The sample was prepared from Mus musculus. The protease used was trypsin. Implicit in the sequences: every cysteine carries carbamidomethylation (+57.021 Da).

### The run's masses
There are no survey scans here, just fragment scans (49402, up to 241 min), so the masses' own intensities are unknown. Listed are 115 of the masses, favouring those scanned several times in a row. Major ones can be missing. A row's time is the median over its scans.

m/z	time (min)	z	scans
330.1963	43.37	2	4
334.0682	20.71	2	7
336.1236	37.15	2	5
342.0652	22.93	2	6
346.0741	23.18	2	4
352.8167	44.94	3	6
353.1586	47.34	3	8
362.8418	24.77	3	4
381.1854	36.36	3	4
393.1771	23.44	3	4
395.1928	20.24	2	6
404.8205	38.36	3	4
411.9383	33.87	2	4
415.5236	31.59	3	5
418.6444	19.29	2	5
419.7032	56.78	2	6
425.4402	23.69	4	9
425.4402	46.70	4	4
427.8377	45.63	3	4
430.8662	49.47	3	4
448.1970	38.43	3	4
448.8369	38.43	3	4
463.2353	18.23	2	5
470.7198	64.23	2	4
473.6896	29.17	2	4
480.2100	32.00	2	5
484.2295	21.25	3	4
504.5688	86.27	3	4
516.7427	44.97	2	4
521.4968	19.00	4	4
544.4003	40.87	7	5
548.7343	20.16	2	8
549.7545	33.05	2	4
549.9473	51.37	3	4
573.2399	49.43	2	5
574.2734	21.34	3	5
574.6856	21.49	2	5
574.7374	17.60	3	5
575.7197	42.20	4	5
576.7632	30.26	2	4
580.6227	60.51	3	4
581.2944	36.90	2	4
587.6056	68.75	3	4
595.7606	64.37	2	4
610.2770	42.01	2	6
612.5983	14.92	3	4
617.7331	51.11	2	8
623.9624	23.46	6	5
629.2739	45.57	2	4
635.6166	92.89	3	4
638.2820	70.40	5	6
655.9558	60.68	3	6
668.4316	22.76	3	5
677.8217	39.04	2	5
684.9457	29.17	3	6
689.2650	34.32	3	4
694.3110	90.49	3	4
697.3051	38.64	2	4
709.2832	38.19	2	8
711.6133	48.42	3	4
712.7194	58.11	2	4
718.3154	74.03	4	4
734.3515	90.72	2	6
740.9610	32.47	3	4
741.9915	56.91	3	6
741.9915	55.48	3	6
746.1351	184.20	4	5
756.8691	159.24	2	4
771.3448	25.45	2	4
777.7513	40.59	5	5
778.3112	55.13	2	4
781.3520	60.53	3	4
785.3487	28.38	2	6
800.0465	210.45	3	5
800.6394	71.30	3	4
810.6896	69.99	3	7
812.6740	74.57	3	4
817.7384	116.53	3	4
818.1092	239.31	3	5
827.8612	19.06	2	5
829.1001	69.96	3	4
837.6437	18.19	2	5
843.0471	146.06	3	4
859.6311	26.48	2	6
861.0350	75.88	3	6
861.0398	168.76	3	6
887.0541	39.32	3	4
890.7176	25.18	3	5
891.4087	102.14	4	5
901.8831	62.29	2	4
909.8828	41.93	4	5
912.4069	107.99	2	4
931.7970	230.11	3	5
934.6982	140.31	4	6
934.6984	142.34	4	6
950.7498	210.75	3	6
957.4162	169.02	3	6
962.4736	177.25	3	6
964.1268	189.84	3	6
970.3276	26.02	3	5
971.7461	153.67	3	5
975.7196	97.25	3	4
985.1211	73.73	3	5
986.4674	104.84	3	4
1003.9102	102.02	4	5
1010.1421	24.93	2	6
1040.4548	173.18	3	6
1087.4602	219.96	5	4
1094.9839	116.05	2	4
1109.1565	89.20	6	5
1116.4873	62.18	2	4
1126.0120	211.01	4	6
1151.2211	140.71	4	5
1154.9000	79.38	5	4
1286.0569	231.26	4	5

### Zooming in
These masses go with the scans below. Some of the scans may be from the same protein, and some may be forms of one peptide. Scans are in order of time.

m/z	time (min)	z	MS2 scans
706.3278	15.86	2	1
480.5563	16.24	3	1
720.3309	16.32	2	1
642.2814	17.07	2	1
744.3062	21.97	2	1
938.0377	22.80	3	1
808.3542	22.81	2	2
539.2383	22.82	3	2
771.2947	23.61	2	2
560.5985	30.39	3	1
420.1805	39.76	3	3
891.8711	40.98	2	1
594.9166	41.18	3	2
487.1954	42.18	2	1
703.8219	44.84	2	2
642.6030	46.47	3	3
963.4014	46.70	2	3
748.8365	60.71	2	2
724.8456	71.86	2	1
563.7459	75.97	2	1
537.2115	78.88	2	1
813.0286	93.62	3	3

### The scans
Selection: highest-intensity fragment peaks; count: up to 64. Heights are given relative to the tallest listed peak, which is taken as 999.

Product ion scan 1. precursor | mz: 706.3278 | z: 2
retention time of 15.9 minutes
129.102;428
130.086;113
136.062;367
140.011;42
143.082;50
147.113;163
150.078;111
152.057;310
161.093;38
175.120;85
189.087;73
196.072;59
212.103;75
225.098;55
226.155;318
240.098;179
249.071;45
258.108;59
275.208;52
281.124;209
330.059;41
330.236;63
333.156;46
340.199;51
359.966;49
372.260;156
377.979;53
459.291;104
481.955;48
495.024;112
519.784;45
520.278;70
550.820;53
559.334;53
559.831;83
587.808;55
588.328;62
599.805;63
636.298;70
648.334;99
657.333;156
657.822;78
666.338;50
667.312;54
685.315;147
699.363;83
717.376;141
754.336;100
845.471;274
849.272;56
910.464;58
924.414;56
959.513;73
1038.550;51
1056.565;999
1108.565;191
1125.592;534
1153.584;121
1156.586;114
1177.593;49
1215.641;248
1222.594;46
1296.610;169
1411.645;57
Assignments:
- y1-H2O, 129.102
- y1-NH3, 130.086
- y1, 147.113
- a2, 161.093
- b2, 189.087
- internal PN, 212.103
- internal PK, 226.155
- b3-H3PO4, 258.108
- y2, 275.208
- internal PNK, 340.199
- y3, 372.260
- y4, 459.291
- y9-H2O(2+), 519.784
- y9-NH3(2+), 520.278
- y5, 588.328
- precursor-H3PO4(2+), 657.333
- internal PNKEES, 685.315
- y6-H2O, 699.363
- y6, 717.376
- y7, 845.471
- y8, 959.513
- y9-H2O, 1038.550
- y9, 1056.565
- y10-H3PO4, 1125.592
- precursor, 1411.645
Potential peptides:
1. TSS(+79.97)PNKEESPKK, probability 0.95

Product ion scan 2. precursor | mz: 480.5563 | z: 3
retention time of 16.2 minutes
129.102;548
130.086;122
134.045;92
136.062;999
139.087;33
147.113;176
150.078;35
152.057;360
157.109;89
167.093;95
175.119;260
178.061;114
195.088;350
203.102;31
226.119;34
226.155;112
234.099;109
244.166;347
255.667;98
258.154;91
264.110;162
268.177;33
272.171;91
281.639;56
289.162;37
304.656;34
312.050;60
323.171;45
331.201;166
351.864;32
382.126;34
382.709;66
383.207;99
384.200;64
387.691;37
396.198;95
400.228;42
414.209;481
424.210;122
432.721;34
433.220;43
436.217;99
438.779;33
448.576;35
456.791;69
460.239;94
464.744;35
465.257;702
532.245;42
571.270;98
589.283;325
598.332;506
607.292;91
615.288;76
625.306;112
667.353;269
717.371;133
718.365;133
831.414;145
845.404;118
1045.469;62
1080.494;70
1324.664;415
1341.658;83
Assignments:
- y1-H2O, 129.102
- y1-NH3, 130.086
- y1, 147.113
- y2-H2O, 226.155
- y2, 244.166
- b2, 258.154
- y3, 331.201
- b4-H3PO4, 414.209
- y4, 460.239
- y8(2+), 464.744
- y5-H2O, 571.270
- y5, 589.283
- b6-H3PO4, 625.306
- y6, 717.371
- y7, 831.414
Potential peptides:
1. RTSS(+79.97)PNKEESPK, probability 0.65
2. RTS(+79.97)SPNKEESPK, probability 0.30

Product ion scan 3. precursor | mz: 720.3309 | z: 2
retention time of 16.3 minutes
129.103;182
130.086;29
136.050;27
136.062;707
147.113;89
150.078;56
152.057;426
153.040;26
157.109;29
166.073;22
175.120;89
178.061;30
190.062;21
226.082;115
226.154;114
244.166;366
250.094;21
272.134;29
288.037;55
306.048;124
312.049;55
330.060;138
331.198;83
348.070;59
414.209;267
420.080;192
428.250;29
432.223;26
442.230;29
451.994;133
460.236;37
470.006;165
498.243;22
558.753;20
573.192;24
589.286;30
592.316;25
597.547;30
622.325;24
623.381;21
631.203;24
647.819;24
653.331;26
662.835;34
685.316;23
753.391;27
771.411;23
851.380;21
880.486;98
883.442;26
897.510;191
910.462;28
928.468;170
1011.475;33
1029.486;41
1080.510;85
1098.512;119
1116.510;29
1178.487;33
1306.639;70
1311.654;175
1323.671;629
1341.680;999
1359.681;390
Assignments:
- y1-H2O, 129.103
- y1-NH3, 130.086
- y1, 147.113
- y2-H2O, 226.154
- y2, 244.166
- y3, 331.198
- b4-H3PO4, 414.209
- y4-H2O, 442.230
- y4, 460.236
- y5, 589.286
- b7-H3PO4, 753.391
- b7, 851.380
- y8-H2O, 910.462
- y8, 928.468
- b9-H3PO4, 1011.475
- b10-H3PO4, 1098.512
- b10-H2O, 1178.487
Potential peptides:
1. RTSS(+79.97)PNKEESPK, probability 0.85
2. RTS(+79.97)SPNKEESPK, probability 0.10
3. RT(+79.97)SSPNKEESPK, probability 0.05

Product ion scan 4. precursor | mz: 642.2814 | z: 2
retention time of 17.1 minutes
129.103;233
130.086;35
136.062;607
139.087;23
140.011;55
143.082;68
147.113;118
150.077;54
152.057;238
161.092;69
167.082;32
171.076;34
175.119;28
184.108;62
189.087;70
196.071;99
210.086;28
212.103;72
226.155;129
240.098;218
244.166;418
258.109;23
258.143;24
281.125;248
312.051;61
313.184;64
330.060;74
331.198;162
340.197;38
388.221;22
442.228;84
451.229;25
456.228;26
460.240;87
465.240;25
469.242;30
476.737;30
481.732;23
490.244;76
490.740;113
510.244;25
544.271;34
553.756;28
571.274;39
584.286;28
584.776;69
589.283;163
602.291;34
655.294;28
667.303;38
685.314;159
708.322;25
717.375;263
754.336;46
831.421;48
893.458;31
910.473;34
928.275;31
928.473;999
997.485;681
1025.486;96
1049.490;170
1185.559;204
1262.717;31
Relative to scan 1, the neutral mass is about 128.09 Da lighter. The peaks in common include scan 1's b2 and y1. Shifted by that mass: scan 1's y3 to 244.166 (y2 here), y4 to 331.198 (y3 here), y5 to 460.240 (y4 here), y6 to 589.283 (y5 here), y7 to 717.375 (y6 here).
Assignments:
- y1-H2O, 129.103
- y1-NH3, 130.086
- y1, 147.113
- a2, 161.092
- b2-H2O, 171.076
- internal PN-CO, 184.108
- b2, 189.087
- internal PN, 212.103
- y2-H2O, 226.155
- y2, 244.166
- b3-H3PO4, 258.109
- internal KE, 258.143
- y3-H2O, 313.184
- y3, 331.198
- internal PNK, 340.197
- y4-H2O, 442.228
- y8-NH3(2+), 456.228
- y4, 460.240
- internal PNKE, 469.242
- y5-H2O, 571.274
- y5, 589.283
- internal PNKEES, 685.314
- y6, 717.375
- y7, 831.421
- y8, 928.473
Potential peptides:
1. TSS(+79.97)PNKEESPK, probability 0.95

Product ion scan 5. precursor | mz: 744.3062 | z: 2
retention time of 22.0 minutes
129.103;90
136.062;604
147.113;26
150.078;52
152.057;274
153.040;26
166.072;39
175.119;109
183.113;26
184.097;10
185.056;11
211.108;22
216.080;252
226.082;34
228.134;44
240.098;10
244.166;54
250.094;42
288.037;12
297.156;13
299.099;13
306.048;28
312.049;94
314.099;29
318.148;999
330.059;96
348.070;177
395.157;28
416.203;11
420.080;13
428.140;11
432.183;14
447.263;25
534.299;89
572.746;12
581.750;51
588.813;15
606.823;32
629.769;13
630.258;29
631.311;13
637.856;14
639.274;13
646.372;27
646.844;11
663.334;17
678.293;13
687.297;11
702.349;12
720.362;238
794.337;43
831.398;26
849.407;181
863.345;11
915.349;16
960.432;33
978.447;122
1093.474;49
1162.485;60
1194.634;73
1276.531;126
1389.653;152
Assignments:
- y1, 175.119
- b2-NH3, 211.108
- b2, 228.134
- b3-H3PO4, 297.156
- y8-H2O(2+), 416.203
- y4, 447.263
- y5, 534.299
- y11-H3PO4(2+), 581.750
- y7-H2O, 702.349
- y7, 720.362
- y8-H2O, 831.398
- y8, 849.407
- y9-H2O, 960.432
- y9, 978.447
- y10, 1093.474
- y11-H3PO4, 1162.485
- y12-H3PO4, 1276.531
Potential peptides:
1. LNS(+79.97)DEEGESSGKR, probability 0.99

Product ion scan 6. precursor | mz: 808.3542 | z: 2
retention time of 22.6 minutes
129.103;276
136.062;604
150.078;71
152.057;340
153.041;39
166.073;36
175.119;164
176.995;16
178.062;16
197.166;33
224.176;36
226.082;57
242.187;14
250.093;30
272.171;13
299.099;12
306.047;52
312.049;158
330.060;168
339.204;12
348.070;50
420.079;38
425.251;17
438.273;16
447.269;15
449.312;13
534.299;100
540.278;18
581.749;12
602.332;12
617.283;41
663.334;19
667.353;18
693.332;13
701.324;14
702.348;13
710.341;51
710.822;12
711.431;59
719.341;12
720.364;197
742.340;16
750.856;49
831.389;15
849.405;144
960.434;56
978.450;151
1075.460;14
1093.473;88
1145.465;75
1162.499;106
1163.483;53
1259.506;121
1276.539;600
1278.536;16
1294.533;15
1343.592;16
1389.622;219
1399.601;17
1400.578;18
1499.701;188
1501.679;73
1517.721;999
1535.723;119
Against scan 5, the neutral mass is about 128.10 Da heavier. Shared peaks include scan 5's y1, y4, y5, y7, y8, y9 and y10.
Assignments:
- y1, 175.119
- b2-H2O, 224.176
- b2, 242.187
- b3-NH3, 339.204
- b4-H3PO4, 425.251
- y4, 447.269
- y5, 534.299
- b5-H3PO4, 540.278
- y11-H3PO4(2+), 581.749
- y6, 663.334
- y7-H2O, 702.348
- y7, 720.364
- y8-H2O, 831.389
- y8, 849.405
- y9-H2O, 960.434
- y9, 978.450
- y10-H2O, 1075.460
- y10, 1093.473
- y11-H3PO4, 1162.499
- y12-H3PO4, 1276.539
- b13-H3PO4, 1343.592
- y13-H3PO4, 1389.622
Potential peptides:
1. KLNS(+79.97)DEEGESSGKR, probability 0.99

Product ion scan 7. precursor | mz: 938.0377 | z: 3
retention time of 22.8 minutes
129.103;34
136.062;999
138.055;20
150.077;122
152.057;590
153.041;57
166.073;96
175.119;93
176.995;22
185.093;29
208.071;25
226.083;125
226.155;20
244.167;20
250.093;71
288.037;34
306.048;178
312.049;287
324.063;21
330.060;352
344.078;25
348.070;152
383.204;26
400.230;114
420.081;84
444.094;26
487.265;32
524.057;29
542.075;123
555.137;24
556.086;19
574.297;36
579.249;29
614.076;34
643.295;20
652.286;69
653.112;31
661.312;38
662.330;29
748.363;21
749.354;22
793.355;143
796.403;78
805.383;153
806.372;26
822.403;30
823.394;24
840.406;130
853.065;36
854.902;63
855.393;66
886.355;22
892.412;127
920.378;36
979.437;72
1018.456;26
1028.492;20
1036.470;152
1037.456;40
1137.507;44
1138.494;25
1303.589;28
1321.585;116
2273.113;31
Assignments:
- y1, 175.119
- y4-NH3, 383.204
- y4, 400.230
- y5, 487.265
- y6, 574.297
- y15(2+), 661.312
- y8, 748.363
- y9, 805.383
- y10, 892.412
- y11, 979.437
- y12-H2O, 1018.456
- y12, 1036.470
- y13, 1137.507
- y15-H2O, 1303.589
- y15, 1321.585
Potential peptides:
1. GGGGNS(+79.97)SSSGSGSGSGSGSPSTGSSGSSSSPGAR, probability 0.20
2. GGGGNSSSSGSGSGSGSGS(+79.97)PSTGSSGSSSSPGAR, probability 0.15
3. GGGGNSS(+79.97)SSGSGSGSGSGSPSTGSSGSSSSPGAR, probability 0.15
4. GGGGNSSS(+79.97)SGSGSGSGSGSPSTGSSGSSSSPGAR, probability 0.10
5. another sequence or form, probability 0.40

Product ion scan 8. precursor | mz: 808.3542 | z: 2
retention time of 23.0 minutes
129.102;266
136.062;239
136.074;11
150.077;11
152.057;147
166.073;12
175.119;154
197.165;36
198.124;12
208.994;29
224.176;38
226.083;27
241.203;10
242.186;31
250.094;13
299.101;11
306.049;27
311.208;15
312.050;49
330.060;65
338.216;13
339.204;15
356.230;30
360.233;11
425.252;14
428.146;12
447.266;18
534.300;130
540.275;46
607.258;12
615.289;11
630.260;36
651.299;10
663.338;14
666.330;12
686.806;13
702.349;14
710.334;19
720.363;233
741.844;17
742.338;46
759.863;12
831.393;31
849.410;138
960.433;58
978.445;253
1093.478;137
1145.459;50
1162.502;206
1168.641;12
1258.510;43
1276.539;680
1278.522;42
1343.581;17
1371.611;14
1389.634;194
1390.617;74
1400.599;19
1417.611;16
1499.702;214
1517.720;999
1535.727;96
Same precursor as scan 6 and at about the same time. The peaks in common include that scan's y1, y4, y5, y6, y7, y8, y9 and y10.
Assignments:
- y1, 175.119
- b2-H2O, 224.176
- b2, 242.186
- b3-H2O, 338.216
- b3-NH3, 339.204
- b3, 356.230
- y3, 360.233
- b4-H3PO4, 425.252
- y4, 447.266
- y5, 534.300
- b5-H3PO4, 540.275
- y6, 663.338
- y7-H2O, 702.349
- y7, 720.363
- y8-H2O, 831.393
- y8, 849.410
- y9-H2O, 960.433
- y9, 978.445
- y10, 1093.478
- y11-H3PO4, 1162.502
- y12-H3PO4, 1276.539
- y13-H3PO4, 1389.634
Potential peptides:
1. KLNS(+79.97)DEEGESSGKR, probability 0.99

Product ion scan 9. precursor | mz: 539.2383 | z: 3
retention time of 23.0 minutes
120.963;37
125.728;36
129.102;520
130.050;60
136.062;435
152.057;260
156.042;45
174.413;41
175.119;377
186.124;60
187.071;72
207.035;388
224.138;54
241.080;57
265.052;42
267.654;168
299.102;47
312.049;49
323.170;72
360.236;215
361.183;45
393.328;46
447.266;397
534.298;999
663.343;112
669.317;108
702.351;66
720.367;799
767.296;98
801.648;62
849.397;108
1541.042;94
The same neutral mass as scan 6, in a different charge state and at about the same time. Shared peaks include scan 6's y1, y4, y5, y6, y7 and y8.
Assignments:
- y1, 175.119
- internal GK, 186.124
- internal EG, 187.071
- y4(2+), 224.138
- y5(2+), 267.654
- y6-H2O(2+), 323.170
- y3, 360.236
- y4, 447.266
- y5, 534.298
- y6, 663.343
- b6-H3PO4, 669.317
- y7-H2O, 702.351
- y7, 720.367
- b6, 767.296
- y8, 849.397
Potential peptides:
1. KLNS(+79.97)DEEGESSGKR, probability 0.99

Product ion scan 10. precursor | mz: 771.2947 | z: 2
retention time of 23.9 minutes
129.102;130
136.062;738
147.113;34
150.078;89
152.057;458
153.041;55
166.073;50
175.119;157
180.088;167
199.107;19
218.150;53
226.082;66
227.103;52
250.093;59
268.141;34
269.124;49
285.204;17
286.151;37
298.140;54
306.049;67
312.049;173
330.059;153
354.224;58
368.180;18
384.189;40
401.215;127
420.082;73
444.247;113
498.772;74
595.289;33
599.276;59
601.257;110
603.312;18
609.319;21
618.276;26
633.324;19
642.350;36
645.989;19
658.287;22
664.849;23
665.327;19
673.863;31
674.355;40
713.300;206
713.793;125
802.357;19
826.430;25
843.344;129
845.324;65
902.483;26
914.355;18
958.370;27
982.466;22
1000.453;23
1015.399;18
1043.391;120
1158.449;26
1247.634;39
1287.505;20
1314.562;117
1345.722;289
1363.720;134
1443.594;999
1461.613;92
Assignments:
- y1, 175.119
- b2-H2O, 268.141
- b2-NH3, 269.124
- b2, 286.151
- y3-NH3, 384.189
- y3, 401.215
- y5-H3PO4, 599.276
- b5, 601.257
- y7-H3PO4, 843.344
- b7, 845.324
- b8-H3PO4, 914.355
- y8-H3PO4, 958.370
- b9-H3PO4, 1043.391
- y10-H3PO4, 1158.449
- y11-H3PO4, 1314.562
Potential peptides:
1. EREADEDS(+79.97)EPER, probability 0.99

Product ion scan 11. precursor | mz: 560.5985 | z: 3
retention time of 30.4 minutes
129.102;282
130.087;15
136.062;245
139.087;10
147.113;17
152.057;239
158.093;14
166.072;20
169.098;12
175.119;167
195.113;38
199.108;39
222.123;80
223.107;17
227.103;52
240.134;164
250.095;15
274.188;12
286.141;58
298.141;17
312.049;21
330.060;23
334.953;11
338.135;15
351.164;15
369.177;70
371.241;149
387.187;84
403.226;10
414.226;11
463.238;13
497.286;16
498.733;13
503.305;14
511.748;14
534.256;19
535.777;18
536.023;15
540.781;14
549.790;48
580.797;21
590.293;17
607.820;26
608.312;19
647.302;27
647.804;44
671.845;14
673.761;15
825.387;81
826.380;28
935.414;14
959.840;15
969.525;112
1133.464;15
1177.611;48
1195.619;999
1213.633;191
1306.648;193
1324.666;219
Assignments:
- y1-NH3, 158.093
- y1, 175.119
- internal EP-CO, 199.108
- internal EP, 227.103
- b2-H2O, 240.134
- y2, 274.188
- b5-H2O(2+), 298.141
- b3-H2O, 369.177
- y3, 371.241
- b3, 387.187
- y8-H3PO4(2+), 414.226
- y5-H3PO4, 497.286
- y9(2+), 498.733
- y10(2+), 534.256
- y11-H3PO4(2+), 549.790
- y12(2+), 647.302
- y10-H3PO4, 969.525
- y12-H3PO4, 1195.619
- y13-H3PO4, 1324.666
Potential peptides:
1. EKEPEAASSRGS(+79.97)PVR, probability 0.90
2. EKEPEAASS(+79.97)RGSPVR, probability 0.05

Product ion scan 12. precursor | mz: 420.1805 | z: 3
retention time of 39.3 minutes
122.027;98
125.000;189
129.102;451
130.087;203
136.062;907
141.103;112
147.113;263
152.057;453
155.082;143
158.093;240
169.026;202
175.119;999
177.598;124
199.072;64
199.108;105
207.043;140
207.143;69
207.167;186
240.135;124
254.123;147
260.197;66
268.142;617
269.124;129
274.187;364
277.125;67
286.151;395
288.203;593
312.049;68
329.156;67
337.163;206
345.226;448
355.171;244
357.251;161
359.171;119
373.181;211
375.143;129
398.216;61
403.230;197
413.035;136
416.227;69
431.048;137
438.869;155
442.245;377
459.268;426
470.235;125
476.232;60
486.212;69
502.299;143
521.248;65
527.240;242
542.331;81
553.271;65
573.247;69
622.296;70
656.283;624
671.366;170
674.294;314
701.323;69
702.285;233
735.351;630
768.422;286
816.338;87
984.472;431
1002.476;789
Assignments:
- y1-NH3, 158.093
- y1, 175.119
- b2-H2O, 268.142
- b2-NH3, 269.124
- y2, 274.187
- b2, 286.151
- y3, 345.226
- b3-H2O, 355.171
- b3, 373.181
- y4-NH3, 442.245
- y4, 459.268
- b4-H2O, 486.212
- b5-H3PO4, 573.247
- b6-H3PO4, 702.285
- b7-H3PO4, 816.338
Potential peptides:
1. ERSMS(+79.97)ENAVR, probability 0.75
2. ERS(+79.97)MSENAVR, probability 0.25

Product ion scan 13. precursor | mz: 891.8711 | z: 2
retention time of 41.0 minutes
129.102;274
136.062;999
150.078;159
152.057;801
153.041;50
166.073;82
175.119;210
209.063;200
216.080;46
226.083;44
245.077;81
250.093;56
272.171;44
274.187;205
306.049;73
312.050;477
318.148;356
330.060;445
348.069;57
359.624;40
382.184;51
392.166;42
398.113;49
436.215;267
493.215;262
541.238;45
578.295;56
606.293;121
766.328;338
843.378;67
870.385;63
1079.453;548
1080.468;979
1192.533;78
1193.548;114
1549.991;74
Assignments:
- y1, 175.119
- y4, 436.215
- b5-H3PO4, 493.215
- b6-H3PO4, 606.293
- y7, 766.328
- y10, 1079.453
- y11, 1192.533
Potential peptides:
1. T(+79.97)GSHQIPTDSQDSSSR, probability 0.55
2. TGS(+79.97)HQIPTDSQDSSSR, probability 0.30

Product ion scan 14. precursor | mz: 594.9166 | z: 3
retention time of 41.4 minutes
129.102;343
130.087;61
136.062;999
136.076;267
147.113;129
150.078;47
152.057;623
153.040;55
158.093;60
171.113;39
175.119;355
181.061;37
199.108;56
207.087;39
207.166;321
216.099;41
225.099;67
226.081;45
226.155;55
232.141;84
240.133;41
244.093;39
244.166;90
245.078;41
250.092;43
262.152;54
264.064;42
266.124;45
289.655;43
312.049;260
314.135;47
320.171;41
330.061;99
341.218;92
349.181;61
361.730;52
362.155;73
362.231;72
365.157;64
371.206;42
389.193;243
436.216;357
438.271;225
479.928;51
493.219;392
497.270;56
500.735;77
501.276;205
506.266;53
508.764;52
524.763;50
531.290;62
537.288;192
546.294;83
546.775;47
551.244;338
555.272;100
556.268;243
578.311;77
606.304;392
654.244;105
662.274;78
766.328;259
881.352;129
Assignments:
- y1-NH3, 158.093
- y1, 175.119
- y2, 262.152
- internal PTD, 314.135
- y3, 349.181
- b4-H3PO4, 365.157
- y4, 436.216
- b5-H3PO4, 493.219
- y5, 551.244
- b6-H3PO4, 606.304
- y6-NH3, 662.274
- y7, 766.328
Potential peptides:
1. TGS(+79.97)HQIPTDSQDSSSR, probability 0.50
2. T(+79.97)GSHQIPTDSQDSSSR, probability 0.45

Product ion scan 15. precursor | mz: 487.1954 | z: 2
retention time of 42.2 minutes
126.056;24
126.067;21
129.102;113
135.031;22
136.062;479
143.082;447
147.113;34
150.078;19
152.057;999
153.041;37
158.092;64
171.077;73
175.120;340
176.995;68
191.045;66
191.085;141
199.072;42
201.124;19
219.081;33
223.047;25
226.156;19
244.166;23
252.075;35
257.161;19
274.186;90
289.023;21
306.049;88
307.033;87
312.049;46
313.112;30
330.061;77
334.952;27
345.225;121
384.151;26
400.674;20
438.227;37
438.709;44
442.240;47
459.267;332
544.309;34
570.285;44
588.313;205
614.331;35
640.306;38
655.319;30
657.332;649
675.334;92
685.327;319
Assignments:
- y1-NH3, 158.092
- y1, 175.120
- a2, 191.085
- b2, 219.081
- y2-NH3, 257.161
- y2, 274.186
- y3, 345.225
- y4-NH3, 442.240
- y4, 459.267
- y5, 588.313
- y6-H3PO4, 657.332
Potential peptides:
1. SMS(+79.97)ENAVR, probability 0.95

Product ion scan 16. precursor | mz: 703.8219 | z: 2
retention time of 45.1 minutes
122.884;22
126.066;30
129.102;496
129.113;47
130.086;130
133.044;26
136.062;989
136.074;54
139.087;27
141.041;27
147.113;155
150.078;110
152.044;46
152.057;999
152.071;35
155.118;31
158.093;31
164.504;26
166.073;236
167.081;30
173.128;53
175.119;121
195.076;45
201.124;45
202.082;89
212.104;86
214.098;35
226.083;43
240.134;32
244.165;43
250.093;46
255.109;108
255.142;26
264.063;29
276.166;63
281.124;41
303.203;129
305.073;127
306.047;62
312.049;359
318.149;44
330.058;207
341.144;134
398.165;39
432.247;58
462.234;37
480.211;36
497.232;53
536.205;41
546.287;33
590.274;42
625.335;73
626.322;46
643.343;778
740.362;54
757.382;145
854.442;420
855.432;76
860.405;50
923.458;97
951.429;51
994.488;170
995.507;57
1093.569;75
Assignments:
- y1-H2O, 129.102
- y1-NH3, 130.086
- y1, 147.113
- a2, 173.128
- b2, 201.124
- y3, 303.203
- internal PNE, 341.144
- internal PNEG, 398.165
- y4, 432.247
- y9-H3PO4(2+), 462.234
- y5, 546.287
- y6-H2O, 625.335
- y6-NH3, 626.322
- y6, 643.343
- y7-NH3, 740.362
- y7, 757.382
- y8, 854.442
- y9-H3PO4, 923.458
- y10-H3PO4, 994.488
Potential peptides:
1. LSNAS(+79.97)PNPNEGVK, probability 0.99

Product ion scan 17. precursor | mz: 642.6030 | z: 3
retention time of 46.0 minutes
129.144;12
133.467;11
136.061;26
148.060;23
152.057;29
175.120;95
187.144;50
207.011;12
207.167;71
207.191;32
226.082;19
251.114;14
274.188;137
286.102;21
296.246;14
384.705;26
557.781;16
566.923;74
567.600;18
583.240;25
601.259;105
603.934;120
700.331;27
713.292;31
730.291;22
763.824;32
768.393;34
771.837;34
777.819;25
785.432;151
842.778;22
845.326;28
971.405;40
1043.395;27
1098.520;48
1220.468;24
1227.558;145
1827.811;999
Against scan 10, the neutral mass is about 384.21 Da heavier. Shared peaks include that scan's b5, b7 and y1. Shifted by that mass: that scan's y3 to 785.432 (y6 here).
Assignments:
- y1, 175.120
- y2, 274.188
- y6-NH3(2+), 384.705
- b5-H2O, 583.240
- b5, 601.259
- b12-H3PO4(2+), 713.292
- y6-NH3, 768.393
- y13-H3PO4(2+), 771.837
- b13-H3PO4(2+), 777.819
- y6, 785.432
- b7, 845.326
- b9-H3PO4, 1043.395
- y9-H3PO4, 1098.520
- y10-H3PO4, 1227.558
Potential peptides:
1. EREADEDS(+79.97)EPEREVR, probability 0.99

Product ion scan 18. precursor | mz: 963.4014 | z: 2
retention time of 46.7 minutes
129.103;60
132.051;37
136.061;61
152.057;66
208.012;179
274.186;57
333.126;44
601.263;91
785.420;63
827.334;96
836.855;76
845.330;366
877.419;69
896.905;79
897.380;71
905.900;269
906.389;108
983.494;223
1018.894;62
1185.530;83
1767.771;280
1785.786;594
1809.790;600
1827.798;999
The same neutral mass as scan 17, at another charge. The peaks in common include that scan's b5, b7, y2 and y6.
Assignments:
- y2, 274.186
- b5, 601.263
- y6, 785.420
- b7, 845.330
- y8-H3PO4, 983.494
Potential peptides:
1. EREADEDS(+79.97)EPEREVR, probability 0.90

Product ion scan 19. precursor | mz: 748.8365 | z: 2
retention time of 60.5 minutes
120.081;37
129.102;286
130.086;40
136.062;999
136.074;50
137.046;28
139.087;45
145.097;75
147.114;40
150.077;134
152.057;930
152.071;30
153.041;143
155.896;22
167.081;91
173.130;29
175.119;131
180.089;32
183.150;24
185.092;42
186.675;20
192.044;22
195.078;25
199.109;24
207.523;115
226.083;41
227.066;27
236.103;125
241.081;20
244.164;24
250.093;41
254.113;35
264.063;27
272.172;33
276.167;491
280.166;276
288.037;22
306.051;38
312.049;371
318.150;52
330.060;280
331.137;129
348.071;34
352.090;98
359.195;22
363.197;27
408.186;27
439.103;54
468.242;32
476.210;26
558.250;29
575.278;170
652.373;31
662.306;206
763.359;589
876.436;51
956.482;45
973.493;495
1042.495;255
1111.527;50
Assignments:
- y1, 175.119
- y2, 276.167
- y5-NH3, 558.250
- y5, 575.278
- y6, 662.306
- y7, 763.359
- y8, 876.436
- y9-NH3, 956.482
- y9, 973.493
Potential peptides:
1. T(+79.97)APSSPLTSPSDTR, probability 0.45
2. TAPS(+79.97)SPLTSPSDTR, probability 0.30
3. TAPSS(+79.97)PLTSPSDTR, probability 0.25

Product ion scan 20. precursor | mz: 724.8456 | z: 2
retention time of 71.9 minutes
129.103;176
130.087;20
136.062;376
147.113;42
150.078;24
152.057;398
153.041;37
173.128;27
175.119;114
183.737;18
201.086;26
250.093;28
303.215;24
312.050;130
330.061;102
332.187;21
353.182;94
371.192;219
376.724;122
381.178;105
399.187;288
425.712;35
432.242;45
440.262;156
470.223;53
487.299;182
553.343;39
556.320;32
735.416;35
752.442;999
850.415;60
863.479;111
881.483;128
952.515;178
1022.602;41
Assignments:
- y1, 175.119
- internal AE, 201.086
- y2, 303.215
- a4, 371.192
- y7-H3PO4(2+), 376.724
- b4-H2O, 381.178
- b4, 399.187
- y7(2+), 425.712
- b5, 470.223
- y4, 487.299
- y5-H3PO4, 556.320
- y7-H3PO4, 752.442
- y7, 850.415
- y8-H3PO4, 881.483
- y9-H3PO4, 952.515
Potential peptides:
1. (-17.03)-QSSLAEPVS(+79.97)PSKR, probability 0.99

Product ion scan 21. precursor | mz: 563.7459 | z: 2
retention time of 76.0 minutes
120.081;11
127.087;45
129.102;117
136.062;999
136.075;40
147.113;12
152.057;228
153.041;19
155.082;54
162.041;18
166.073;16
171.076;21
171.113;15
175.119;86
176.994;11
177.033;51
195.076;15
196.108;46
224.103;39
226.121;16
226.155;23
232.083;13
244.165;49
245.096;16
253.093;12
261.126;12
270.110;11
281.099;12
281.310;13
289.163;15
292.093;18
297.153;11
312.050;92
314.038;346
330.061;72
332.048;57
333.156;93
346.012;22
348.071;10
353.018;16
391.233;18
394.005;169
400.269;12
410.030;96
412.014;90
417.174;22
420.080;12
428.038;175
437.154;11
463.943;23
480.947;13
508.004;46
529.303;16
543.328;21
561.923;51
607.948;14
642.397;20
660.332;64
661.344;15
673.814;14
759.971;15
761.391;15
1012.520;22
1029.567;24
Assignments:
- immonium F, 120.081
- y1-H2O, 129.102
- y1, 147.113
- b2-H3PO4, 171.076
- y2-H2O, 226.155
- y2, 244.165
- y3, 391.233
- y6, 660.332
- y7, 761.391
Potential peptides:
1. TS(+79.97)PTPGDFPK, probability 0.75
2. T(+79.97)SPTPGDFPK, probability 0.15

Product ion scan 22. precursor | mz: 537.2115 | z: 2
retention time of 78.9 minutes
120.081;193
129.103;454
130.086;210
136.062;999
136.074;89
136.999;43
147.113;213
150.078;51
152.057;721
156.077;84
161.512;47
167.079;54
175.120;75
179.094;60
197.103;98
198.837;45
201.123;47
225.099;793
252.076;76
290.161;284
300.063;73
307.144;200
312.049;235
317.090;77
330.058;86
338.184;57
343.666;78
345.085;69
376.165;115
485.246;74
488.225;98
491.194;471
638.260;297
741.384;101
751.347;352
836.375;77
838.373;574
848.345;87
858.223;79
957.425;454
Assignments:
- immonium F, 120.081
- y1-H2O, 129.103
- y1-NH3, 130.086
- y1, 147.113
- a2, 197.103
- internal SL, 201.123
- b2, 225.099
- y2, 307.144
- b3, 338.184
- y3-H3PO4, 376.165
- b4, 485.246
- precursor-H3PO4(2+), 488.225
- y4-H3PO4, 491.194
- y5-H3PO4, 638.260
- y6-H3PO4, 751.347
- y7-H3PO4, 838.373
Potential peptides:
1. HSLFDS(+79.97)CK, probability 0.99

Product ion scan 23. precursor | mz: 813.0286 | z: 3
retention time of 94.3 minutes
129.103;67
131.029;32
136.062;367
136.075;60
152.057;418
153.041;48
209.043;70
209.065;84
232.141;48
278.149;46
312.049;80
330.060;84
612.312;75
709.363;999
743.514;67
Assignments:
- immonium Y, 136.075
- y2, 232.141
- y5(2+), 278.149
- y6, 612.312
- y7, 709.363
Potential peptides:
1. GRS(+79.97)PPQSSCYGETQIPGPPEGR, probability 0.30
2. GRSPPQS(+79.97)SCYGETQIPGPPEGR, probability 0.10
3. GRSPPQSS(+79.97)CYGETQIPGPPEGR, probability 0.10
4. GRSPPQSSCYGET(+79.97)QIPGPPEGR, probability 0.05
5. another sequence or form, probability 0.45

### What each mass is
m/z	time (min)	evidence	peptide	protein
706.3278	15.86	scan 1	TSS(+79.97)PNKEESPKK	Papola
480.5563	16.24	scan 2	RTSS(+79.97)PNKEESPK (site uncertain)	Papola
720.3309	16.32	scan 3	RTSS(+79.97)PNKEESPK (site uncertain)	Papola
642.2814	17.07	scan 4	TSS(+79.97)PNKEESPK	Papola
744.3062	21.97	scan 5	LNS(+79.97)DEEGESSGKR	Leo1
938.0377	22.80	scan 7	GGGGNS(+79.97)SSSGSGSGSGSGSPSTGSSGSSSSPGAR (only a guess)	Asph, if the peptide is right
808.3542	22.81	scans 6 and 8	KLNS(+79.97)DEEGESSGKR	Leo1
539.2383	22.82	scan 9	KLNS(+79.97)DEEGESSGKR	Leo1
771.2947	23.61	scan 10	EREADEDS(+79.97)EPER	Usp39
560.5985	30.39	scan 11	EKEPEAASSRGS(+79.97)PVR (site uncertain)	Usp39
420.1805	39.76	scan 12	ERSMS(+79.97)ENAVR (site uncertain)	Mff
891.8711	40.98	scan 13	T(+79.97)GSHQIPTDSQDSSSR (site uncertain)	Akap10
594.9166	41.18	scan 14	TGS(+79.97)HQIPTDSQDSSSR (site uncertain)	Akap10
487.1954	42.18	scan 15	SMS(+79.97)ENAVR	Mff
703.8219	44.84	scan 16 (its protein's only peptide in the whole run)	LSNAS(+79.97)PNPNEGVK	Ell2 (rests on one peptide)
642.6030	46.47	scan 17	EREADEDS(+79.97)EPEREVR	Usp39
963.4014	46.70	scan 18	EREADEDS(+79.97)EPEREVR	Usp39
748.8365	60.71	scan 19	T(+79.97)APSSPLTSPSDTR (site uncertain)	Tex2
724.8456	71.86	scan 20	(-17.03)-QSSLAEPVS(+79.97)PSKR	Akap10
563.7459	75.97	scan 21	TS(+79.97)PTPGDFPK (site uncertain)	Tbc1d2b
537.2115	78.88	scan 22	HSLFDS(+79.97)CK	Slc15a4
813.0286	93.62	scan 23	GRS(+79.97)PPQSSCYGETQIPGPPEGR (only a guess)	Nav1, if the peptide is right

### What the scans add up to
- Scans 1, 2, 3 and 4: 3 peptides of Poly(A) polymerase alpha (Papola, Q61183). These scans cover residues 645-657 of its 739 residues.
- Scans 5, 6, 8 and 9: 2 peptides of RNA polymerase-associated protein LEO1 (Leo1, Q5XJE5). These scans cover residues 628-641 of its 667 residues.
- Scans 10, 11, 17 and 18: 3 peptides of Ubiquitin carboxyl-terminal hydrolase 39 (Usp39, Q3TIX9). These scans cover residues 35-49 and 74-88 of its 564 residues.
- Scans 12 and 15: 2 peptides of Mitochondrial fission factor (Mff, Q6PCP5). These scans cover residues 127-136 of its 291 residues.
- Scans 13, 14 and 20: 2 peptides of A-kinase anchor protein 10, mitochondrial (Akap10, O88845). These scans cover residues 179-191 and 255-270 of its 662 residues.